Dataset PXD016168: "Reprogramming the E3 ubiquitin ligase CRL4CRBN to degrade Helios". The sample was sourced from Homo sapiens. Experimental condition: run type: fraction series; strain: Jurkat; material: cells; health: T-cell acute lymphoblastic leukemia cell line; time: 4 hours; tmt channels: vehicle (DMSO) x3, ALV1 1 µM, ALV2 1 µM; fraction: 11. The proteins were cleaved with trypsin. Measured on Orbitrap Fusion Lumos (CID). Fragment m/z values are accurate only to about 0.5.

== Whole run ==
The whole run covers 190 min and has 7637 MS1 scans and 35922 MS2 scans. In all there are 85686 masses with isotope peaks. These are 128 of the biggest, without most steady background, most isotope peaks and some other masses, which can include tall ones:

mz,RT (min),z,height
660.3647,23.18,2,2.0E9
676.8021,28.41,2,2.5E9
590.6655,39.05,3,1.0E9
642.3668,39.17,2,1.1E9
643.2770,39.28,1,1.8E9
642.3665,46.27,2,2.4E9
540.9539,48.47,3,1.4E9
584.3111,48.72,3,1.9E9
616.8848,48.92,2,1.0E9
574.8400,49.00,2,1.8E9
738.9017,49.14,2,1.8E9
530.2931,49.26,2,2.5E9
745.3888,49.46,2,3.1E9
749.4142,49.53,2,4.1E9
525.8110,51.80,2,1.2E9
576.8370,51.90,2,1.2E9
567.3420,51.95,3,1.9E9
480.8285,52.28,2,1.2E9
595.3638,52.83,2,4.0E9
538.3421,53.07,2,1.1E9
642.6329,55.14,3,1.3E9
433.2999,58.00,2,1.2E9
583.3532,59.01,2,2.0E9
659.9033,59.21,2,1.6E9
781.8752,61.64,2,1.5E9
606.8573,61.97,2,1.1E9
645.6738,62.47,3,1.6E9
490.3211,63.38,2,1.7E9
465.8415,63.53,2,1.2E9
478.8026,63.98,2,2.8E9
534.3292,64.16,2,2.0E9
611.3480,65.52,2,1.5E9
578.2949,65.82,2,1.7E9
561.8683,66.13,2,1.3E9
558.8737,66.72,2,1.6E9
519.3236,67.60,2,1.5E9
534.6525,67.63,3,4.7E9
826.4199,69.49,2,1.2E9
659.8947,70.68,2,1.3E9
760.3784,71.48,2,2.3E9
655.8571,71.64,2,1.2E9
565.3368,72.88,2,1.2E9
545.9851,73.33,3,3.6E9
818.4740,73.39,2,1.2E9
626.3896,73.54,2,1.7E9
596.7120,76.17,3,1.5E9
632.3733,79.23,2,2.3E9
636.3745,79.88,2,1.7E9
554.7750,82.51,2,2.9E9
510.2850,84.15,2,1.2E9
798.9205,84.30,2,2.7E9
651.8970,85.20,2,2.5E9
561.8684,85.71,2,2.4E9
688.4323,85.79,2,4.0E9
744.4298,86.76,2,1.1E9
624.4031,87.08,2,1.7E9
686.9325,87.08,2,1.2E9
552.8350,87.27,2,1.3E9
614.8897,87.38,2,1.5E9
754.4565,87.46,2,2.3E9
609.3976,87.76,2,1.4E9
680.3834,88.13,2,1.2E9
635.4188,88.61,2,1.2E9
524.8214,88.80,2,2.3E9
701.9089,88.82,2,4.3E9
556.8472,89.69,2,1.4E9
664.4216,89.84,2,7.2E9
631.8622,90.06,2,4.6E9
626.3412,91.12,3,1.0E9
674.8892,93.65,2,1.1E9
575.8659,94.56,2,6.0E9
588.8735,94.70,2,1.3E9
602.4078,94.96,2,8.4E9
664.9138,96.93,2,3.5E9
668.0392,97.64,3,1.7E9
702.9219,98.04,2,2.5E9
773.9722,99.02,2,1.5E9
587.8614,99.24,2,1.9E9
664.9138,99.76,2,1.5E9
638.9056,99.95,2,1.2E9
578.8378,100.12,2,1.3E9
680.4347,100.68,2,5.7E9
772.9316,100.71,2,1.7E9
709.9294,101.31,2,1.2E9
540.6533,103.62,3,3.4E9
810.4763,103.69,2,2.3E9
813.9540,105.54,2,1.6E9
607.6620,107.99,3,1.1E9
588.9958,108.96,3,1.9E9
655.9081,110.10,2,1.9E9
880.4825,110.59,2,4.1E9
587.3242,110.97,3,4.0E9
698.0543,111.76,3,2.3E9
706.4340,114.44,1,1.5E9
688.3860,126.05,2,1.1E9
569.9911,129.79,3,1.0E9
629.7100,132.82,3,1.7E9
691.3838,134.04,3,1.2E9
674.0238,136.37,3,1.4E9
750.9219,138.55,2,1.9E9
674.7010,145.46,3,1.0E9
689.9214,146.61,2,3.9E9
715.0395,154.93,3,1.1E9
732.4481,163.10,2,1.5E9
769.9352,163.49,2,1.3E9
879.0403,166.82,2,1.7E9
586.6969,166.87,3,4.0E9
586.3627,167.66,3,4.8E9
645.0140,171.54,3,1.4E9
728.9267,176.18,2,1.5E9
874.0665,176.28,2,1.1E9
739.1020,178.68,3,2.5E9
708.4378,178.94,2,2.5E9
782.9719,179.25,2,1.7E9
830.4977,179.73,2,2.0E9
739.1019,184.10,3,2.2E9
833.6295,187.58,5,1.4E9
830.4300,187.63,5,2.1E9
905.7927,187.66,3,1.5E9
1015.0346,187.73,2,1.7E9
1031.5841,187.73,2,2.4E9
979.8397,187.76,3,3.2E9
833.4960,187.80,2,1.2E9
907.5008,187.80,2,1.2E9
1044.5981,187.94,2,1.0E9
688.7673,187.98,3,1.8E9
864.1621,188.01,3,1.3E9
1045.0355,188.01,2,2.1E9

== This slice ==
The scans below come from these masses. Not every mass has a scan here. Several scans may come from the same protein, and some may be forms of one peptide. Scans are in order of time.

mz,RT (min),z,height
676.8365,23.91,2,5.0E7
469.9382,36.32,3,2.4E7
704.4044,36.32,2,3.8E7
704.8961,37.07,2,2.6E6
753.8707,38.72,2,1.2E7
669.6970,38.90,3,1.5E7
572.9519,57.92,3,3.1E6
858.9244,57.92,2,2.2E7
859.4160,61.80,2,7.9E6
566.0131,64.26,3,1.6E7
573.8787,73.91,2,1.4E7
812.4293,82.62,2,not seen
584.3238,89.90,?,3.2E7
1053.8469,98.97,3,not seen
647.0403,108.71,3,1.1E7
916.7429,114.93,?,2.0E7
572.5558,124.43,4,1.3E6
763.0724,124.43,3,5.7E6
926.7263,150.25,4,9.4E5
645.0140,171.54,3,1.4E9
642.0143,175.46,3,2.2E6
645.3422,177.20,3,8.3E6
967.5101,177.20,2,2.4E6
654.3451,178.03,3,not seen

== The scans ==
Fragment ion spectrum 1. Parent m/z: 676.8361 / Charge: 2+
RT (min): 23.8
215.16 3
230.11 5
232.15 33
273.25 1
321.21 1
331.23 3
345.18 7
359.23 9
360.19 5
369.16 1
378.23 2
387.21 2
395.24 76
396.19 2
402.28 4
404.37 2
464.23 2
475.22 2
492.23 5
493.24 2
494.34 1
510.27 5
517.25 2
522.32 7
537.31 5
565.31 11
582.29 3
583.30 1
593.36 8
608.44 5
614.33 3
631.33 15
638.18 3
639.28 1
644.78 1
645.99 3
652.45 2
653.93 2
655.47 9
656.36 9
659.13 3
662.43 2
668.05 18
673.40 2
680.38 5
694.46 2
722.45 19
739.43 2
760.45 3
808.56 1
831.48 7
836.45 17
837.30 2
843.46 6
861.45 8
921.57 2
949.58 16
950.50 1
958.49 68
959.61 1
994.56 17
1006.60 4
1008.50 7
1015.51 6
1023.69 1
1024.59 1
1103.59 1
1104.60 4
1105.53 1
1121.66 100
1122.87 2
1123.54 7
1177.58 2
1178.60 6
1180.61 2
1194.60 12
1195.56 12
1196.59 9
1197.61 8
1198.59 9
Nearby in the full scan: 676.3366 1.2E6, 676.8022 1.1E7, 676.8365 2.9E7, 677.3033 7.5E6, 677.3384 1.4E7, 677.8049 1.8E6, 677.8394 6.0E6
Peptide candidates:
1. [TMT6plex]-EYAENIGDGR (99%)
Protein: Beta-catenin-like protein 1 (CTNNBL1, Q8WYA6)
Peaks accounted for: b8 at 1121.66; y2 at 232.15; b4 at 722.45; parent-H2O^2+ at 668.05; y9 at 994.56; b5 at 836.45; b6 at 949.58; y6 at 631.33; a3 at 565.31; b1 at 359.23; b3 at 593.36; y8 at 831.48; b2 at 522.32; b9 at 1178.60; b7 at 1006.60; b8-NH3 at 1104.60; a1 at 331.23; y7 at 760.45; y6-NH3 at 614.33; y2-NH3 at 215.16; y5 at 517.25; a4 at 694.46; a6 at 921.57; y4 at 404.37; b5 13C at 837.30; b8-NH3 13C at 1105.53; b6 13C at 950.50; b8-H2O at 1103.59

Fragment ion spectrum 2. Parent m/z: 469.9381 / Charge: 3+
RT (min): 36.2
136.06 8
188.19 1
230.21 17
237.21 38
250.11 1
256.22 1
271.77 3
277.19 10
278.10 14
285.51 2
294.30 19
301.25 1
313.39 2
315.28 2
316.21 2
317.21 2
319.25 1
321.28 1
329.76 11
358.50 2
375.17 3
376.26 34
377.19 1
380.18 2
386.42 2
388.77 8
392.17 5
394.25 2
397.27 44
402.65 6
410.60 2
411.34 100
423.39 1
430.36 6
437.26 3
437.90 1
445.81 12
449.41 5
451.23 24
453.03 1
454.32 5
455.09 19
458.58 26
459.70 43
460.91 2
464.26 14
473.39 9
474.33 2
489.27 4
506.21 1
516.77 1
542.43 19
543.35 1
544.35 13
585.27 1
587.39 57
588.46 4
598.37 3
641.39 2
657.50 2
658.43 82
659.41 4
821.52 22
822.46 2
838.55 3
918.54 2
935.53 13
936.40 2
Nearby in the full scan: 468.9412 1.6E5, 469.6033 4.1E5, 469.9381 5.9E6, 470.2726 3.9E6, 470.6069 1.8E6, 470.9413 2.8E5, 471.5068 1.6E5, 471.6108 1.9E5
Peptide candidates:
1. [TMT6plex]-SINNYNPK[TMT6plex] (99%)
Protein: YTH domain-containing family protein 2 (YTHDF2, Q9Y5A9)
Peaks accounted for: b5^2+ at 411.34; b4 at 658.43; y3 at 587.39; y2^2+ at 237.21; y1 at 376.26; b5 at 821.52; y3^2+ at 294.30; parent-H2O^3+ at 464.26; b6 at 935.53; b3 at 544.35; b4^2+ at 329.76; y2 at 473.39; imm(Y) at 136.06; b2 at 430.36; b4 13C at 659.41; y3 13C at 588.46; b4-NH3 at 641.39; b6-NH3 at 918.54; y2 13C at 474.33; b5 13C at 822.46; b6 13C at 936.40; y1 13C at 377.19

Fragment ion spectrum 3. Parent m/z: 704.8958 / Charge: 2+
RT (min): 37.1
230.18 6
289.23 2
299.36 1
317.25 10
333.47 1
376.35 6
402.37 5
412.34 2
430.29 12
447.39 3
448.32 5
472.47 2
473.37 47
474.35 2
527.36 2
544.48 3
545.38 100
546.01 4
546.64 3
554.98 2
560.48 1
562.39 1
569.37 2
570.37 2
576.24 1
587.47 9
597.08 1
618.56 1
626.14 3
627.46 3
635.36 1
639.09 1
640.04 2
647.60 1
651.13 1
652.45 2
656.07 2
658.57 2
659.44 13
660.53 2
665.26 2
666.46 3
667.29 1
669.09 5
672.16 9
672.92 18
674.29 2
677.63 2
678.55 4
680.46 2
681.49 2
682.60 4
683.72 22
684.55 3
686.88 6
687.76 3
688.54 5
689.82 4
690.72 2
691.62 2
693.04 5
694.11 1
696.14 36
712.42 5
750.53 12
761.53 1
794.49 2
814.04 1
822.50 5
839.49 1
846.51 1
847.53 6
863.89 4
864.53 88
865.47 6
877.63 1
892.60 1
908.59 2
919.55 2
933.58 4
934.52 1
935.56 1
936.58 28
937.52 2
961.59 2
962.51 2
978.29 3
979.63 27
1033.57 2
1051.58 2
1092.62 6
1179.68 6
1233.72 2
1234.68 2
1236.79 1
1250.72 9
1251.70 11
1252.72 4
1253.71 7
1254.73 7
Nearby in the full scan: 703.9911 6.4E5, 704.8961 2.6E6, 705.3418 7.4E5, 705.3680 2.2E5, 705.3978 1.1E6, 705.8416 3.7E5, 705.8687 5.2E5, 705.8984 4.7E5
Relative to scan 2, this peptide measures about 0.98 Da heavier. The peaks in common include scan 2's b2, y1, y2 and y3.
Peptide candidates:
1. [TMT6plex]-SIN[Deamidated]NYNPK[TMT6plex] (95%)
Protein: YTH domain-containing family protein 2 (YTHDF2, Q9Y5A9)
Peaks accounted for: b3 at 545.38; y5 at 864.53; y2 at 473.37; parent-H2O^2+ at 696.14; b6 at 936.58; y6 at 979.63; b4 at 659.44; b2 at 430.29; y4 at 750.53; b1 at 317.25; y3 at 587.47; y5-NH3 at 847.53; y1 at 376.35; y7 at 1092.62; y5 13C at 865.47; b5 at 822.50; a2 at 402.37; a5 at 794.49; b6 13C at 937.52; b6-NH3 at 919.55; a1 at 289.23; y6-NH3 at 962.51; b4 13C at 660.53; y2 13C at 474.35

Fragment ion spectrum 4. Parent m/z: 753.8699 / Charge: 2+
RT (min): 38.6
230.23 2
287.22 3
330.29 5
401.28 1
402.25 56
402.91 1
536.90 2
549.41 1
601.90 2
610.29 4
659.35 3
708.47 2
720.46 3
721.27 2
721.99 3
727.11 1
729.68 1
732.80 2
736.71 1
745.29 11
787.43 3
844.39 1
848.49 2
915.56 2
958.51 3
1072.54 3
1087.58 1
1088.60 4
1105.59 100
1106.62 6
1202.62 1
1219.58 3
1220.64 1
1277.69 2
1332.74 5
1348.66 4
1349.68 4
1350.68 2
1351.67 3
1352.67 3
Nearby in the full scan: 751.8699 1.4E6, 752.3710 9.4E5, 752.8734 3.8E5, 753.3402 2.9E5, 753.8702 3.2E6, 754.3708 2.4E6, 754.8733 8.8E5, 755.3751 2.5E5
Peptide candidates:
1. [TMT6plex]-GDPC[Carbamidomethyl]QGNNFLR (99%)
Protein: PAN2-PAN3 deadenylation complex catalytic subunit PAN2 (PAN2, Q504Q3)
Peaks accounted for: y9 at 1105.59; b2 at 402.25; y9 13C at 1106.62; b10 at 1332.74; y9-NH3 at 1088.60; b5 at 787.43; y6 at 720.46; b9 at 1219.58; b7 at 958.51; b8 at 1072.54; b4 at 659.35; b1 at 287.22; y4 at 549.41

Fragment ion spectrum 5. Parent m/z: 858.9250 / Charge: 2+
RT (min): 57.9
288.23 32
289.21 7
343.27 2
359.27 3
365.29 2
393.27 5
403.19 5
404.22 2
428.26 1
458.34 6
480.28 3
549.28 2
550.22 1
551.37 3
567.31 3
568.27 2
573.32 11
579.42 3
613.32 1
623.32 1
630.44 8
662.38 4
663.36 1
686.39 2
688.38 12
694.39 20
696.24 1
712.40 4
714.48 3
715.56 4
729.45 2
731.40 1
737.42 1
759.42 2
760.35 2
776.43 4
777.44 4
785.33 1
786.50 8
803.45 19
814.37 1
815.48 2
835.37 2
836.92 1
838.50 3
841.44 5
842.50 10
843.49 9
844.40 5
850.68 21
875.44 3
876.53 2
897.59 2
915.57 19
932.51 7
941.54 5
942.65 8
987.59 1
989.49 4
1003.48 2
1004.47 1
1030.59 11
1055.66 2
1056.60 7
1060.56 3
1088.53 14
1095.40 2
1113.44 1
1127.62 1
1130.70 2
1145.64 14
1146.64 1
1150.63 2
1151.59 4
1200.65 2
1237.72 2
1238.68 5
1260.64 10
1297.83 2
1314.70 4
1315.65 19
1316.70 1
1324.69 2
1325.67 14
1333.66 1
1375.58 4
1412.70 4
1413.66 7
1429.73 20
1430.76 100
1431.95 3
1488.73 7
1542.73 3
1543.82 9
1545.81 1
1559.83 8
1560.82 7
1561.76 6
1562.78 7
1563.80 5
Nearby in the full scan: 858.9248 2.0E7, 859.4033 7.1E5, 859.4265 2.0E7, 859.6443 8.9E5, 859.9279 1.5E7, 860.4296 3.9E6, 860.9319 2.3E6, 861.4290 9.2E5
Peptide candidates:
1. [TMT6plex]-YSSFQVNGSDDIR (99%)
Protein: PAN2-PAN3 deadenylation complex catalytic subunit PAN2 (PAN2, Q504Q3)
Peaks accounted for: y2 at 288.23; b11 at 1429.73; b5 at 842.50; b6 at 941.54; b1 at 393.27; y3 at 403.19; y7 at 776.43; b10 at 1314.70; b11-NH3 at 1412.70; y6 at 662.38; b2 at 480.28; y8 at 875.44; b4 at 714.48; b3 at 567.31; b12 at 1542.73; b7 at 1055.66; y11 at 1237.72; y12 at 1324.69; y8 13C at 876.53; y3 13C at 404.22; y6 13C at 663.36

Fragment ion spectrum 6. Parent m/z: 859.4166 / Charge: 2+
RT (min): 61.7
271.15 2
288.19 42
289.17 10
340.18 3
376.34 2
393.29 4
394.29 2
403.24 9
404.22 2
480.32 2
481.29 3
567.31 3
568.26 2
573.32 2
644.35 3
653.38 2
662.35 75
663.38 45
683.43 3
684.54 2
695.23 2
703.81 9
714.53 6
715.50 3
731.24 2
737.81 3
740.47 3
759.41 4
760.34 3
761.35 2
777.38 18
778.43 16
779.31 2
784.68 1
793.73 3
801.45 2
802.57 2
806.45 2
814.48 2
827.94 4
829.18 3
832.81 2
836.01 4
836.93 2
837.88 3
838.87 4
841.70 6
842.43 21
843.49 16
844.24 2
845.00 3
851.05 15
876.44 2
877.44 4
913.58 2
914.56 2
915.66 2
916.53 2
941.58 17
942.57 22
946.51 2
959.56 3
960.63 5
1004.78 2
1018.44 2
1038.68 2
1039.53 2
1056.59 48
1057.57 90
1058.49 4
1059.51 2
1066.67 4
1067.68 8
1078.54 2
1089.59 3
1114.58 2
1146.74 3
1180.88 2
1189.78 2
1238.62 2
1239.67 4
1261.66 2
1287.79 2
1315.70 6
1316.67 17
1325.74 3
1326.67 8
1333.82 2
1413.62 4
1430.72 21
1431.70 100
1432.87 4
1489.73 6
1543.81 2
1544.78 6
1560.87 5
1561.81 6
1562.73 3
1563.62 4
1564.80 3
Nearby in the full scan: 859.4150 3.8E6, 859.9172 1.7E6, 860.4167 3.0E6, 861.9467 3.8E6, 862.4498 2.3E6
Relative to scan 5, this peptide measures about 0.98 Da heavier. Recurring here: that scan's b2, b3, b4, b5, b6, y2, y3 and y6.
Peptide candidates:
1. [TMT6plex]-YSSFQVN[Deamidated]GSDDIR (99%)
Protein: PAN2-PAN3 deadenylation complex catalytic subunit PAN2 (PAN2, Q504Q3)
Peaks accounted for: y6 at 662.35; b7 at 1056.59; y2 at 288.19; b11 at 1430.72; b5 at 842.43; y7 at 777.38; b6 at 941.58; y3 at 403.24; b4 at 714.53; b10 at 1315.70; b11-NH3 at 1413.62; b1 at 393.29; y7-H2O at 759.41; b4 13C at 715.50; y12 at 1325.74; y6-H2O at 644.35; b3 at 567.31; y8 at 876.44; y3 13C at 404.22; b7-NH3 at 1039.53; a5 at 814.48; b2 at 480.32; b12 at 1543.81

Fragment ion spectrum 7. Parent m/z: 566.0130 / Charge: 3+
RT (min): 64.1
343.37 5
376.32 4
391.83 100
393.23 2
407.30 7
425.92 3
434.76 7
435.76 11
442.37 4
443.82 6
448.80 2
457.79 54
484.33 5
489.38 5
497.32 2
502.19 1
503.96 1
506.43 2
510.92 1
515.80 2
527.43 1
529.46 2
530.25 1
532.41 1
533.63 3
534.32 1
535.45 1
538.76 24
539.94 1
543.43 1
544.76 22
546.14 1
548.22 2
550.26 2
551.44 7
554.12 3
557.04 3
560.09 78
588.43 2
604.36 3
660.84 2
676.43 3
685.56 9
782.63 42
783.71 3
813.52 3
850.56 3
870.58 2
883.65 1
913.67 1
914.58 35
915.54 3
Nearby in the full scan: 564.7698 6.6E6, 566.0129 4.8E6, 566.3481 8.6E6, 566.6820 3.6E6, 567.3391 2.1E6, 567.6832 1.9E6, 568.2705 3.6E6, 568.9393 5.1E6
Peptide candidates:
1. [TMT6plex]-SLVM[Oxidation]HTPPVLK[TMT6plex] (99%)
Protein: Proliferation marker protein Ki-67 (MKI67, P46013)
Peaks accounted for: y5^2+ at 391.83; parent-H2O^3+ at 560.09; b6^2+ at 457.79; y5 at 782.63; b6 at 914.58; y4 at 685.56; b5^2+ at 407.30; y4^2+ at 343.37; y2 at 489.38; y1 at 376.32; y6^2+ at 442.37; b5 at 813.52; b6 13C at 915.54; b4 at 676.43; b9^2+ at 604.36; y5 13C at 783.71; b7^2+ at 506.43; y6 at 883.65

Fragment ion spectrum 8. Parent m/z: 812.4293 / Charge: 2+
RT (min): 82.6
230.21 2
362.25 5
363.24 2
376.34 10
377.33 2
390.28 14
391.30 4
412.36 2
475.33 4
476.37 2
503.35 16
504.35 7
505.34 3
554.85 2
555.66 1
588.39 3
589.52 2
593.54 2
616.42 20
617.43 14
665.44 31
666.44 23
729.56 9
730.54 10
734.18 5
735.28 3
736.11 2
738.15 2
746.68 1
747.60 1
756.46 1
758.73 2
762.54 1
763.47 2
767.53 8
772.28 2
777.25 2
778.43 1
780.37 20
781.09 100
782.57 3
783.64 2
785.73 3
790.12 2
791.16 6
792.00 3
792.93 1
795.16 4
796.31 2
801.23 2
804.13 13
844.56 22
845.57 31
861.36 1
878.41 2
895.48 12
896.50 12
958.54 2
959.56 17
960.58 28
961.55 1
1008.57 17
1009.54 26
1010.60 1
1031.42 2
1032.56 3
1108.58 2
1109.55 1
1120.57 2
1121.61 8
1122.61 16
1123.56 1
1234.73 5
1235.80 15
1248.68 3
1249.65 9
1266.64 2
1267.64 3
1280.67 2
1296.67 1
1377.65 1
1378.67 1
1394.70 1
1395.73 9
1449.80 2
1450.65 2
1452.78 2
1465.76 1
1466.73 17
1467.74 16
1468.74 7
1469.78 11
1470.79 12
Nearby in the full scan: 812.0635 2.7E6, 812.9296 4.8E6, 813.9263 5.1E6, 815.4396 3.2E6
Peptide candidates:
1. [TMT6plex]-C[Carbamidomethyl]LILDDC[Carbamidomethyl]EK[TMT6plex] (99%)
Protein: ZZ-type zinc finger-containing protein 3 (ZZZ3, Q8IYH5)
Peaks accounted for: y3 at 665.44; b5 at 844.56; y4 at 780.37; b3 at 616.42; b6 at 959.56; y6 at 1008.57; b2 at 503.35; b1 at 390.28; y5 at 895.48; y1 at 376.34; b4 at 729.56; y7 at 1121.61; b2 13C at 504.35; a1 at 362.25; y8 at 1234.73; b1 13C at 391.30; a2 at 475.33; b8 at 1248.68; a3 at 588.39; y1 13C at 377.33

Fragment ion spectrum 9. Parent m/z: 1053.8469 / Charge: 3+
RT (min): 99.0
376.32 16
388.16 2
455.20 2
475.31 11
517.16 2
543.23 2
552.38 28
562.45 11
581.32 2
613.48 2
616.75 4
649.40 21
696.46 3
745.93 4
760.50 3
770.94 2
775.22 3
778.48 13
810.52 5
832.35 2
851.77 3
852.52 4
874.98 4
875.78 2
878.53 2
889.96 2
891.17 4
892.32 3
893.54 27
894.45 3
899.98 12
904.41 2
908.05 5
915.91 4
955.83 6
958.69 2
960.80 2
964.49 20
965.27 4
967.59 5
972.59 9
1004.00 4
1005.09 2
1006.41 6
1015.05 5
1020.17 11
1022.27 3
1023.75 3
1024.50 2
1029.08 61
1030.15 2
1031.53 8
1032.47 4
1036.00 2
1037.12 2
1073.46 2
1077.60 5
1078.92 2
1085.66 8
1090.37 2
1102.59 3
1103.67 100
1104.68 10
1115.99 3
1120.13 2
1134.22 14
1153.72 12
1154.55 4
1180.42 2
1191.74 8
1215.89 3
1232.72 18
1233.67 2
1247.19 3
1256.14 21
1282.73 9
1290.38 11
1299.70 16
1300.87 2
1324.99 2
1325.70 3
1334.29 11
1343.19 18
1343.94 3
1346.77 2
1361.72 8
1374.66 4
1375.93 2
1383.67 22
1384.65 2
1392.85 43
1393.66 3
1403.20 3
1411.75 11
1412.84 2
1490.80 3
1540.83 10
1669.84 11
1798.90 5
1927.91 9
Peptide candidates:
1. LLQIIDRDGEEEEEEEEPLDESSVK[TMT6plex] (99%)
Protein: Beta-catenin-like protein 1 (CTNNBL1, Q8WYA6)
Peaks accounted for: y8 at 1103.67; b17^2+ at 1029.08; b24^2+ at 1392.85; y8^2+ at 552.38; y6 at 893.54; b24-H2O^2+ at 1383.67; b21^2+ at 1256.14; y4 at 649.40; b16^2+ at 964.49; b23^2+ at 1343.19; y9 at 1232.72; y1 at 376.32; b22^2+ at 1299.70; b19^2+ at 1134.22; y5 at 778.48; b10 at 1153.72; b15^2+ at 899.98; b12 at 1411.75; b14 at 1669.84; y20^2+ at 1290.38; y2 at 475.31; y3 at 562.45; b23-H2O^2+ at 1334.29; b17-H2O^2+ at 1020.17; b13 at 1540.83; y8 13C at 1104.68; b11 at 1282.73; b16 at 1927.91; b20^2+ at 1191.74; y8-H2O at 1085.66; y10 at 1361.72; b18^2+ at 1077.60; b8 at 967.59; b15 at 1798.90; y12^2+ at 810.52; y13^2+ at 874.98; y11^2+ at 745.93; y15^2+ at 1004.00; b7 at 852.52; y5-H2O at 760.50; y22^2+ at 1403.20; y6 13C at 894.45; b6 at 696.46; b21-H2O^2+ at 1247.19; y11 at 1490.80; y21^2+ at 1346.77; y9 13C at 1233.67; b13^2+ at 770.94; b5 at 581.32; b12 13C at 1412.84

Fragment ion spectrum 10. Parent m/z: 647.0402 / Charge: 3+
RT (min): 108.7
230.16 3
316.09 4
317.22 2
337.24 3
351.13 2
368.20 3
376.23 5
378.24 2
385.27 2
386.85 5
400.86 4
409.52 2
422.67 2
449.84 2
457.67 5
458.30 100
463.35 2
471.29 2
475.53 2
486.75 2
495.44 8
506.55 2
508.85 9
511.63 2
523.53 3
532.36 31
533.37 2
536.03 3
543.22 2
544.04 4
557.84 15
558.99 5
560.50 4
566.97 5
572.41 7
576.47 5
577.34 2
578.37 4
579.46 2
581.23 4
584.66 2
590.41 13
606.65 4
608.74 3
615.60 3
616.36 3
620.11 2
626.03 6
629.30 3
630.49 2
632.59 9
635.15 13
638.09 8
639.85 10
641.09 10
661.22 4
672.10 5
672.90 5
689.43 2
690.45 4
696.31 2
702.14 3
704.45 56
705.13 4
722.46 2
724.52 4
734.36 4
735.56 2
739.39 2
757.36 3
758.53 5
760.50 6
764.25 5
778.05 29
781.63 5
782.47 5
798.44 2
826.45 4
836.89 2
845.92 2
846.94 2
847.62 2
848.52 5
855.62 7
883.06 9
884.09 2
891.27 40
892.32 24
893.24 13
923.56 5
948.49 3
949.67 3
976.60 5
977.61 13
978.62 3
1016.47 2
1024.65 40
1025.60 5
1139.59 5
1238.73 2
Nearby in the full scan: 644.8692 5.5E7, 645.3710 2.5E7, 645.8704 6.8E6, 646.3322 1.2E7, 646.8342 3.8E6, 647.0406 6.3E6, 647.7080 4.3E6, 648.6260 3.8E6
Peptide candidates:
1. [TMT6plex]-NK[TMT6plex]VDTYVEFPLR (99%)
Protein: Ubiquitin carboxyl-terminal hydrolase 3 (USP3, Q9Y6I4)
Peaks accounted for: b4^2+ at 458.30; b8^2+ at 704.45; y8 at 1024.65; y4 at 532.36; b9^2+ at 778.05; b6^2+ at 590.41; parent-H2O^3+ at 641.09; b7^2+ at 639.85; b11^2+ at 883.06; b5^2+ at 508.85; y6 at 760.50; y8 13C at 1025.60; y9 at 1139.59; y7 at 923.56; y3 at 385.27; y10 at 1238.73; y4 13C at 533.37

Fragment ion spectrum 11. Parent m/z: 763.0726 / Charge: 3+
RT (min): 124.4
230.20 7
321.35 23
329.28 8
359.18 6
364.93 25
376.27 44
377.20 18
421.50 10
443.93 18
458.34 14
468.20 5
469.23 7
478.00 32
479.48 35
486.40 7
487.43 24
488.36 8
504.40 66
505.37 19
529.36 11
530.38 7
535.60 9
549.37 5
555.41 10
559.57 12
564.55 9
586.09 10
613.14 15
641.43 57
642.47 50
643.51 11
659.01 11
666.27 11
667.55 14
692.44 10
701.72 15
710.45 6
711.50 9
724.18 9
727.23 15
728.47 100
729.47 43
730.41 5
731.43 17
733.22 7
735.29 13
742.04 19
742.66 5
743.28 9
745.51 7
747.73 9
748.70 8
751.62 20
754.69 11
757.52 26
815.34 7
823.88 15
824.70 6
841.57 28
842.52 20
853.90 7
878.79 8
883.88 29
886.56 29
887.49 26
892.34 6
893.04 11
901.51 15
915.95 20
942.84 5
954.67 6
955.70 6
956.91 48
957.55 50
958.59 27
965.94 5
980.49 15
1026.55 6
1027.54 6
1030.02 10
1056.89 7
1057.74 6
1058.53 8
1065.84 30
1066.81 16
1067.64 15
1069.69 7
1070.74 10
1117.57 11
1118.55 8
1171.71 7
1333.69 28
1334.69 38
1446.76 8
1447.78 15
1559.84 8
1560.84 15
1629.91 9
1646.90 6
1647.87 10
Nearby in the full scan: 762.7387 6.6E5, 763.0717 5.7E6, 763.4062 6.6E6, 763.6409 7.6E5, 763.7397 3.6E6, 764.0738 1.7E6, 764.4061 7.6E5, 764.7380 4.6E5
Peptide candidates:
1. [TMT6plex]-VEALDEAC[Carbamidomethyl]TDLLSHQK[TMT6plex] (99%)
Protein: Phosphorylase b kinase regulatory subunit alpha, skeletal muscle isoform (PHKA1, P46020)
Peaks accounted for: y4 at 728.47; y2 at 504.40; y3 at 641.43; b7 at 957.55; b15^2+ at 956.91; y1 at 376.27; y4 13C at 729.47; b7^2+ at 479.48; y6^2+ at 478.00; b6 at 886.56; b10 at 1333.69; y5 at 841.57; b7 13C at 958.59; b5 at 757.52; y4^2+ at 364.93; y3^2+ at 321.35; y14^2+ at 915.95; y2 13C at 505.37; y10^2+ at 701.72; b13^2+ or y12^2+ at 823.88; b2 at 458.34; b10^2+ at 667.55; b8^2+ at 559.57; y9^2+ at 666.27; b3 at 529.36; b8 at 1117.57; y10-H2O^2+ at 692.44; y5^2+ at 421.50; y8^2+ at 586.09; b11^2+ at 724.18; y7^2+ at 535.60; y4-NH3 at 711.50; b8 13C at 1118.55; b12 at 1559.84; b11 at 1446.76; b1 at 329.28; y2-H2O at 486.40; y7 at 1069.69; b13 at 1646.90; y6 at 954.67; y4-H2O at 710.45; y10^3+ at 468.20; y12^3+ at 549.37

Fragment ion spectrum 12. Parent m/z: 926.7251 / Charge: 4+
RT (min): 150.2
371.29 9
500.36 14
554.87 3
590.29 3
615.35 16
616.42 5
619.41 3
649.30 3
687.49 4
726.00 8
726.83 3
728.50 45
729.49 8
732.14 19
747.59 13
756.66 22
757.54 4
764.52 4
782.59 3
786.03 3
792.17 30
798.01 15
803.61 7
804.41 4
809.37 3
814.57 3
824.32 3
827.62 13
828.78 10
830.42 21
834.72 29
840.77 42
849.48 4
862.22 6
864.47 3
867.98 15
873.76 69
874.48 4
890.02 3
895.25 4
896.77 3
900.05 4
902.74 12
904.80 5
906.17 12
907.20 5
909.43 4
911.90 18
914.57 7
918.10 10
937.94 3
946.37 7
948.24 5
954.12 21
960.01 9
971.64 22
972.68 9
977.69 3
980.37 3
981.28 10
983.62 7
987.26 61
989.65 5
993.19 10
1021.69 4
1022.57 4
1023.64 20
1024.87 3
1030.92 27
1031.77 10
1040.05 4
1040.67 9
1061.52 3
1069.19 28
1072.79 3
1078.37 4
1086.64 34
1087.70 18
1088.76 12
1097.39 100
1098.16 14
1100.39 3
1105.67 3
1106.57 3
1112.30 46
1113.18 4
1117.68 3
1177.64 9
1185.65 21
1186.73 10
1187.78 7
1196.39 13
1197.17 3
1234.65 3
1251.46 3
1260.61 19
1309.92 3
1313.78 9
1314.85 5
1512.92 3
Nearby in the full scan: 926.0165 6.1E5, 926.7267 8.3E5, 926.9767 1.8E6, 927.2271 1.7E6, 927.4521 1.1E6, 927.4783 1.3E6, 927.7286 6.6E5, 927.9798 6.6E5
Peptide candidates:
1. [TMT6plex]-IEIHEQEAILHNFSSTNPTQVN[Deamidated]GSVIDEPVR (95%)
Protein: Proliferation marker protein Ki-67 (MKI67, P46013)
Peaks accounted for: b17^2+ at 1097.39; b21^3+ at 873.76; b28^3+ at 1112.30; y6 at 728.50; b20^3+ at 840.77; y10 at 1086.64; b27^3+ at 1069.19; b26^3+ or b16-H2O^2+ at 1030.92; y14^2+ at 756.66; y9 at 971.64; y11 at 1185.65; b17^3+ at 732.14; b20^2+ at 1260.61; y10 13C at 1087.70; b22^3+ at 911.90; y5 at 615.35; b19^3+ at 798.01; y4 at 500.36; y7 at 827.62; b19^2+ at 1196.39; b13^2+ at 902.74; y11 13C at 1186.73; b25^3+ at 993.19; b24^3+ at 960.01; y3 at 371.29; b30^3+ at 1177.64; y9 13C at 972.68; y12 at 1313.78; y6 13C at 729.49; y8 at 914.57; y12 13C at 1314.85; b15^2+ at 989.65; y5 13C at 616.42; b21^2+ at 1309.92; b7^2+ at 554.87

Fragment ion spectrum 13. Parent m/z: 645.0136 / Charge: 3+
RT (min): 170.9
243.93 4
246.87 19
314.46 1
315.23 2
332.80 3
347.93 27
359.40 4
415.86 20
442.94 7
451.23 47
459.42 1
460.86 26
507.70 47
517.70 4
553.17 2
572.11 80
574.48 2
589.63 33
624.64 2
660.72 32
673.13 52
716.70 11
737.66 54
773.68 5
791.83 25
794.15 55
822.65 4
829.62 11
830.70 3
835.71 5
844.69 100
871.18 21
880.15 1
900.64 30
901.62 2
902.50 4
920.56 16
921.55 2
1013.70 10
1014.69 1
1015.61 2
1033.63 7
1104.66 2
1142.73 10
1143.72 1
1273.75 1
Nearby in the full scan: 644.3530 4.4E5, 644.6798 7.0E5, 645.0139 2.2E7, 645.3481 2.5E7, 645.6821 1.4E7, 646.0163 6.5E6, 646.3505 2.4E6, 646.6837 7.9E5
Peptide candidates:
1. [TMT6plex]-TQEQLALEMAELTAR (99%)
Protein: Moesin (MSN, P26038)
Peaks accounted for: b13^2+ at 844.69; b8^2+ at 572.11; b12^2+ at 794.15; b11^2+ at 737.66; b10^2+ at 673.13; b7^2+ at 507.70; y5 at 589.63; b6 at 900.64; y8^2+ at 460.86; b14-H2O^2+ at 871.18; y8 at 920.56; b4 at 716.70; b5 at 829.62; b8 at 1142.73; b7 at 1013.70; y9 at 1033.63; b13-H2O^2+ at 835.71; y9^2+ at 517.70; y8-H2O at 902.50; b5 13C at 830.70; b6 13C at 901.62; y10 at 1104.66; y8 13C at 921.55; b9 at 1273.75; b2 at 459.42; b8 13C at 1143.72; b7 13C at 1014.69

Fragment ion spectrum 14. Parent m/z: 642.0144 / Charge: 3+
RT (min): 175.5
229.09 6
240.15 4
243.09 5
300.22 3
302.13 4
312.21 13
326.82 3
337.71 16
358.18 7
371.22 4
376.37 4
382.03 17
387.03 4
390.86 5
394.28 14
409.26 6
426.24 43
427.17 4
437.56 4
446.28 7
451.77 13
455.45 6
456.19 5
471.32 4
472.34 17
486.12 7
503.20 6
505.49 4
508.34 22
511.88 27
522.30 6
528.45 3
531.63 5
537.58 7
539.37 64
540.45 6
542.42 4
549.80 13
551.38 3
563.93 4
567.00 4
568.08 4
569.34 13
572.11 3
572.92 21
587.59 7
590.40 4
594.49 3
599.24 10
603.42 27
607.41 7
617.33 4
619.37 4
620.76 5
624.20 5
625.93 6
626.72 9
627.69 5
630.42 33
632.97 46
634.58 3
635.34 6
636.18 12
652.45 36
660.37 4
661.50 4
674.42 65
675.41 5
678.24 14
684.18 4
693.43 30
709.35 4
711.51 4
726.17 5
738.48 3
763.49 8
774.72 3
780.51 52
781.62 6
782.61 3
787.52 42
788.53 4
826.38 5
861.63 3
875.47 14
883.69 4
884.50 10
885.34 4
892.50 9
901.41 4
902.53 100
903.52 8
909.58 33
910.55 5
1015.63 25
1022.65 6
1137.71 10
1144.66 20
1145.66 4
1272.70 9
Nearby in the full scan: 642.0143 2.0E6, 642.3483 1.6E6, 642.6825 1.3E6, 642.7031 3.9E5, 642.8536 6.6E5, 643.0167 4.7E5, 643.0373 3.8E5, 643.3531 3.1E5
Peptide candidates:
1. [TMT6plex]-NQMALDLEQLLNHR (99%)
Protein: Progesterone-induced-blocking factor 1 (PIBF1, Q8WXW3)
Peaks accounted for: b6 at 902.53; b4 at 674.42; y4 at 539.37; y6 at 780.51; y3 at 426.24; b5 at 787.52; y5 at 652.45; y7 at 909.58; b10^2+ at 693.43; b3 at 603.42; y8^2+ at 511.88; b7 at 1015.63; b7^2+ at 508.34; b8^2+ at 572.92; b8 at 1144.66; b2 at 472.34; b4^2+ at 337.71; b13^2+ at 875.47; b5^2+ at 394.28; y2 at 312.21; b6^2+ at 451.77; y9^2+ at 569.34; parent-H2O^3+ at 636.18; b6-H2O at 884.50; y9 at 1137.71; b9 at 1272.70; y7-NH3 at 892.50; y6-NH3 at 763.49; b6 13C at 903.52; y10^2+ at 625.93; y4 13C at 540.45; y3-NH3 at 409.26; y8 at 1022.65; y6 13C at 781.62; b4 13C at 675.41; y7 13C at 910.55; y3 13C at 427.17; b6-H2O 13C at 885.34; b8 13C at 1145.66; b5 13C at 788.53

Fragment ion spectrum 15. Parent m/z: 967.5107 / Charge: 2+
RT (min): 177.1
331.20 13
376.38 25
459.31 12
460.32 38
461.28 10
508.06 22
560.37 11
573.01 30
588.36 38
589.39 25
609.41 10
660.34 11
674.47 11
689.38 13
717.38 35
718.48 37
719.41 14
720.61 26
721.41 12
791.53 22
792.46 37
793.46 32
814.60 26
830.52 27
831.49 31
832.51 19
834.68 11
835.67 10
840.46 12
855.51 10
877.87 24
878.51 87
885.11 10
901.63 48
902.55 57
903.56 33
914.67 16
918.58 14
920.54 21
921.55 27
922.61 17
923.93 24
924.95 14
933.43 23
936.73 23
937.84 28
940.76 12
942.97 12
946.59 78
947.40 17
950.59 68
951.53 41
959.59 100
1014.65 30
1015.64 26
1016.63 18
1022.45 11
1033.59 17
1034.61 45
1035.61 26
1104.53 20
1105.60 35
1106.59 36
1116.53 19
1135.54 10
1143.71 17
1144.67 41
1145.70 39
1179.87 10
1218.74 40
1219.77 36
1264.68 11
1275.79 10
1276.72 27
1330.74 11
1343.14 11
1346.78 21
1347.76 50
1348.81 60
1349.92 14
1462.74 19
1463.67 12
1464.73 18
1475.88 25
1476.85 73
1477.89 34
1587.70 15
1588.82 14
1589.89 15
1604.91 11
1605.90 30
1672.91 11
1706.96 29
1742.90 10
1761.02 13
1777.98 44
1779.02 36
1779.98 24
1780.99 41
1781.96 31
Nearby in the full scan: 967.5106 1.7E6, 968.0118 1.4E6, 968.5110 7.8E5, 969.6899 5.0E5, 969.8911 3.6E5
Compared with scan 13, this peptide measures about 0.99 Da heavier. Shared peaks include scan 13's b2, y8, y9 and y10.
Peptide candidates:
1. [TMT6plex]-TQEQ[Deamidated]LALEMAELTAR (99%)
Protein: Moesin (MSN, P26038)
Peaks accounted for: b6 at 901.63; y4 at 460.32; b3 at 588.36; b4 at 717.38; b7 at 1014.65; b5 at 830.52; y13 at 1475.88; y7 at 791.53; y8 at 920.54; y12 at 1346.78; y10 at 1104.53; b8 at 1143.71; y9 at 1033.59; b12 at 1587.70; b12 13C at 1588.82; b1 at 331.20; a4 at 689.38; b2 at 459.31; a3 at 560.37; y6 at 660.34; y4 13C at 461.28; y11^2+ at 609.41; b14-NH3 at 1742.90

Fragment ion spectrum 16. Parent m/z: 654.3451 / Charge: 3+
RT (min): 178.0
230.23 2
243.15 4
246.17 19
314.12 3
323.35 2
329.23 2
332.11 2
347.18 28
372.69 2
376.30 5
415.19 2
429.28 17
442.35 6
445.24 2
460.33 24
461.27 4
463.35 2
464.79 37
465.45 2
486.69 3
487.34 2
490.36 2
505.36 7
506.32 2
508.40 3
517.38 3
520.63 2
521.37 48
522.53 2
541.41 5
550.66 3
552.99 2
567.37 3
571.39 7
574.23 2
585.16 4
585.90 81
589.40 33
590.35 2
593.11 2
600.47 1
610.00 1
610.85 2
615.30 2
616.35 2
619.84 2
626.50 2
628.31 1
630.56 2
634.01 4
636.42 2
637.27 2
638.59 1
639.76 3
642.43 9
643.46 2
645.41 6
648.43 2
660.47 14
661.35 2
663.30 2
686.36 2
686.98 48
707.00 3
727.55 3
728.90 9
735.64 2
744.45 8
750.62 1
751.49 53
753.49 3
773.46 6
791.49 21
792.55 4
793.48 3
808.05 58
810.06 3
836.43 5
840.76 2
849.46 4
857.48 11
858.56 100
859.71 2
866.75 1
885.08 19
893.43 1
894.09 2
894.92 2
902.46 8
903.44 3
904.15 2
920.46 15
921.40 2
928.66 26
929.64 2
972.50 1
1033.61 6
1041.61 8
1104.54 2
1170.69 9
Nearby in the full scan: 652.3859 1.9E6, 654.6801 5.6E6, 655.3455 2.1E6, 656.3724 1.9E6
Compared with scan 13, the neutral mass is about 27.99 Da heavier. The peaks in common include that scan's y5, y8, y9, y9^2+ and y10. Moved by the same mass, divided by the ion's charge: that scan's b4 to 744.45, b5 to 857.48, b6 to 928.66, b7 to 1041.61, b7^2+ to 521.37.
Peptide candidates:
1. [TMT6plex]-T[Formyl]QEQLALEMAELTAR (85%)
Protein: Moesin (MSN, P26038)
Peaks accounted for: b13^2+ at 858.56; b8^2+ at 585.90; b12^2+ at 808.05; b11^2+ at 751.49; b10^2+ at 686.98; b7^2+ at 521.37; b6^2+ at 464.79; y5 at 589.40; y3 at 347.18; b6 at 928.66; y4 at 460.33; y7 at 791.49; b14-H2O^2+ at 885.08; y2 at 246.17; b5^2+ at 429.28; y8 at 920.46; y6 at 660.47; b5 at 857.48; b8 at 1170.69; y6-H2O or b9-H2O^2+ at 642.43; y13-H2O^2+ at 728.90; y8-H2O at 902.46; b7 at 1041.61; b4 at 744.45; y5-H2O at 571.39; y9 at 1033.61; y4-H2O at 442.35; y7-H2O at 773.46; b13-H2O^2+ at 849.46; y7 13C at 792.55; y4 13C at 461.27; y9^2+ at 517.38; y5 13C at 590.35; b6 13C at 929.64; y10 at 1104.54; b3 at 616.35; b14^2+ at 894.09; y8 13C at 921.40; y6 13C at 661.35

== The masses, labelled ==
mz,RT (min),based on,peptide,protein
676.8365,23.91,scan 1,[TMT6plex]-EYAENIGDGR,CTNNBL1
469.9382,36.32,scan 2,[TMT6plex]-SINNYNPK[TMT6plex],YTHDF2
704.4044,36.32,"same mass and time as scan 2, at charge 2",[TMT6plex]-SINNYNPK[TMT6plex],YTHDF2
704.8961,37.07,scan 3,[TMT6plex]-SIN[Deamidated]NYNPK[TMT6plex],YTHDF2
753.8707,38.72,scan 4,[TMT6plex]-GDPC[Carbamidomethyl]QGNNFLR,PAN2
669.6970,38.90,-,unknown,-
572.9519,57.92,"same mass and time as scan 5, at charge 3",[TMT6plex]-YSSFQVNGSDDIR,PAN2
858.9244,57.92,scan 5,[TMT6plex]-YSSFQVNGSDDIR,PAN2
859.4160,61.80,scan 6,[TMT6plex]-YSSFQVN[Deamidated]GSDDIR,PAN2
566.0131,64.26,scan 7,[TMT6plex]-SLVM[Oxidation]HTPPVLK[TMT6plex],MKI67
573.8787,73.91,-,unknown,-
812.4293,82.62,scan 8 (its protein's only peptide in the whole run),[TMT6plex]-C[Carbamidomethyl]LILDDC[Carbamidomethyl]EK[TMT6plex],ZZZ3 (rests on one peptide)
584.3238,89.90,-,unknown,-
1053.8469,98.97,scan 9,LLQIIDRDGEEEEEEEEPLDESSVK[TMT6plex],CTNNBL1
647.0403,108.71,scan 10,[TMT6plex]-NK[TMT6plex]VDTYVEFPLR,USP3
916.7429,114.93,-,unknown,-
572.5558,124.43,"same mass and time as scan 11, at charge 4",[TMT6plex]-VEALDEAC[Carbamidomethyl]TDLLSHQK[TMT6plex],PHKA1
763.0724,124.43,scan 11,[TMT6plex]-VEALDEAC[Carbamidomethyl]TDLLSHQK[TMT6plex],PHKA1
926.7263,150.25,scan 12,[TMT6plex]-IEIHEQEAILHNFSSTNPTQVN[Deamidated]GSVIDEPVR,MKI67
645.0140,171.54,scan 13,[TMT6plex]-TQEQLALEMAELTAR,MSN
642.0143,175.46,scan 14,[TMT6plex]-NQMALDLEQLLNHR,PIBF1
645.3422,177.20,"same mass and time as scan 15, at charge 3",[TMT6plex]-TQEQ[Deamidated]LALEMAELTAR,MSN
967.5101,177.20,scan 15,[TMT6plex]-TQEQ[Deamidated]LALEMAELTAR,MSN
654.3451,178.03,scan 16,[TMT6plex]-T[Formyl]QEQLALEMAELTAR,MSN

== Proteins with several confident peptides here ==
- Scans 1 and 9: 2 peptides of Beta-catenin-like protein 1 (CTNNBL1, Q8WYA6). These scans cover residues 59-83 and 535-544 of its 563 residues.
- Scans 4, 5 and 6: 2 peptides of PAN2-PAN3 deadenylation complex catalytic subunit PAN2 (PAN2, Q504Q3). These scans cover residues 108-120 and 572-582 of its 1202 residues.
- Scans 7 and 12: 2 peptides of Proliferation marker protein Ki-67 (MKI67, P46013). These scans cover residues 51-81 and 538-548 of its 3256 residues.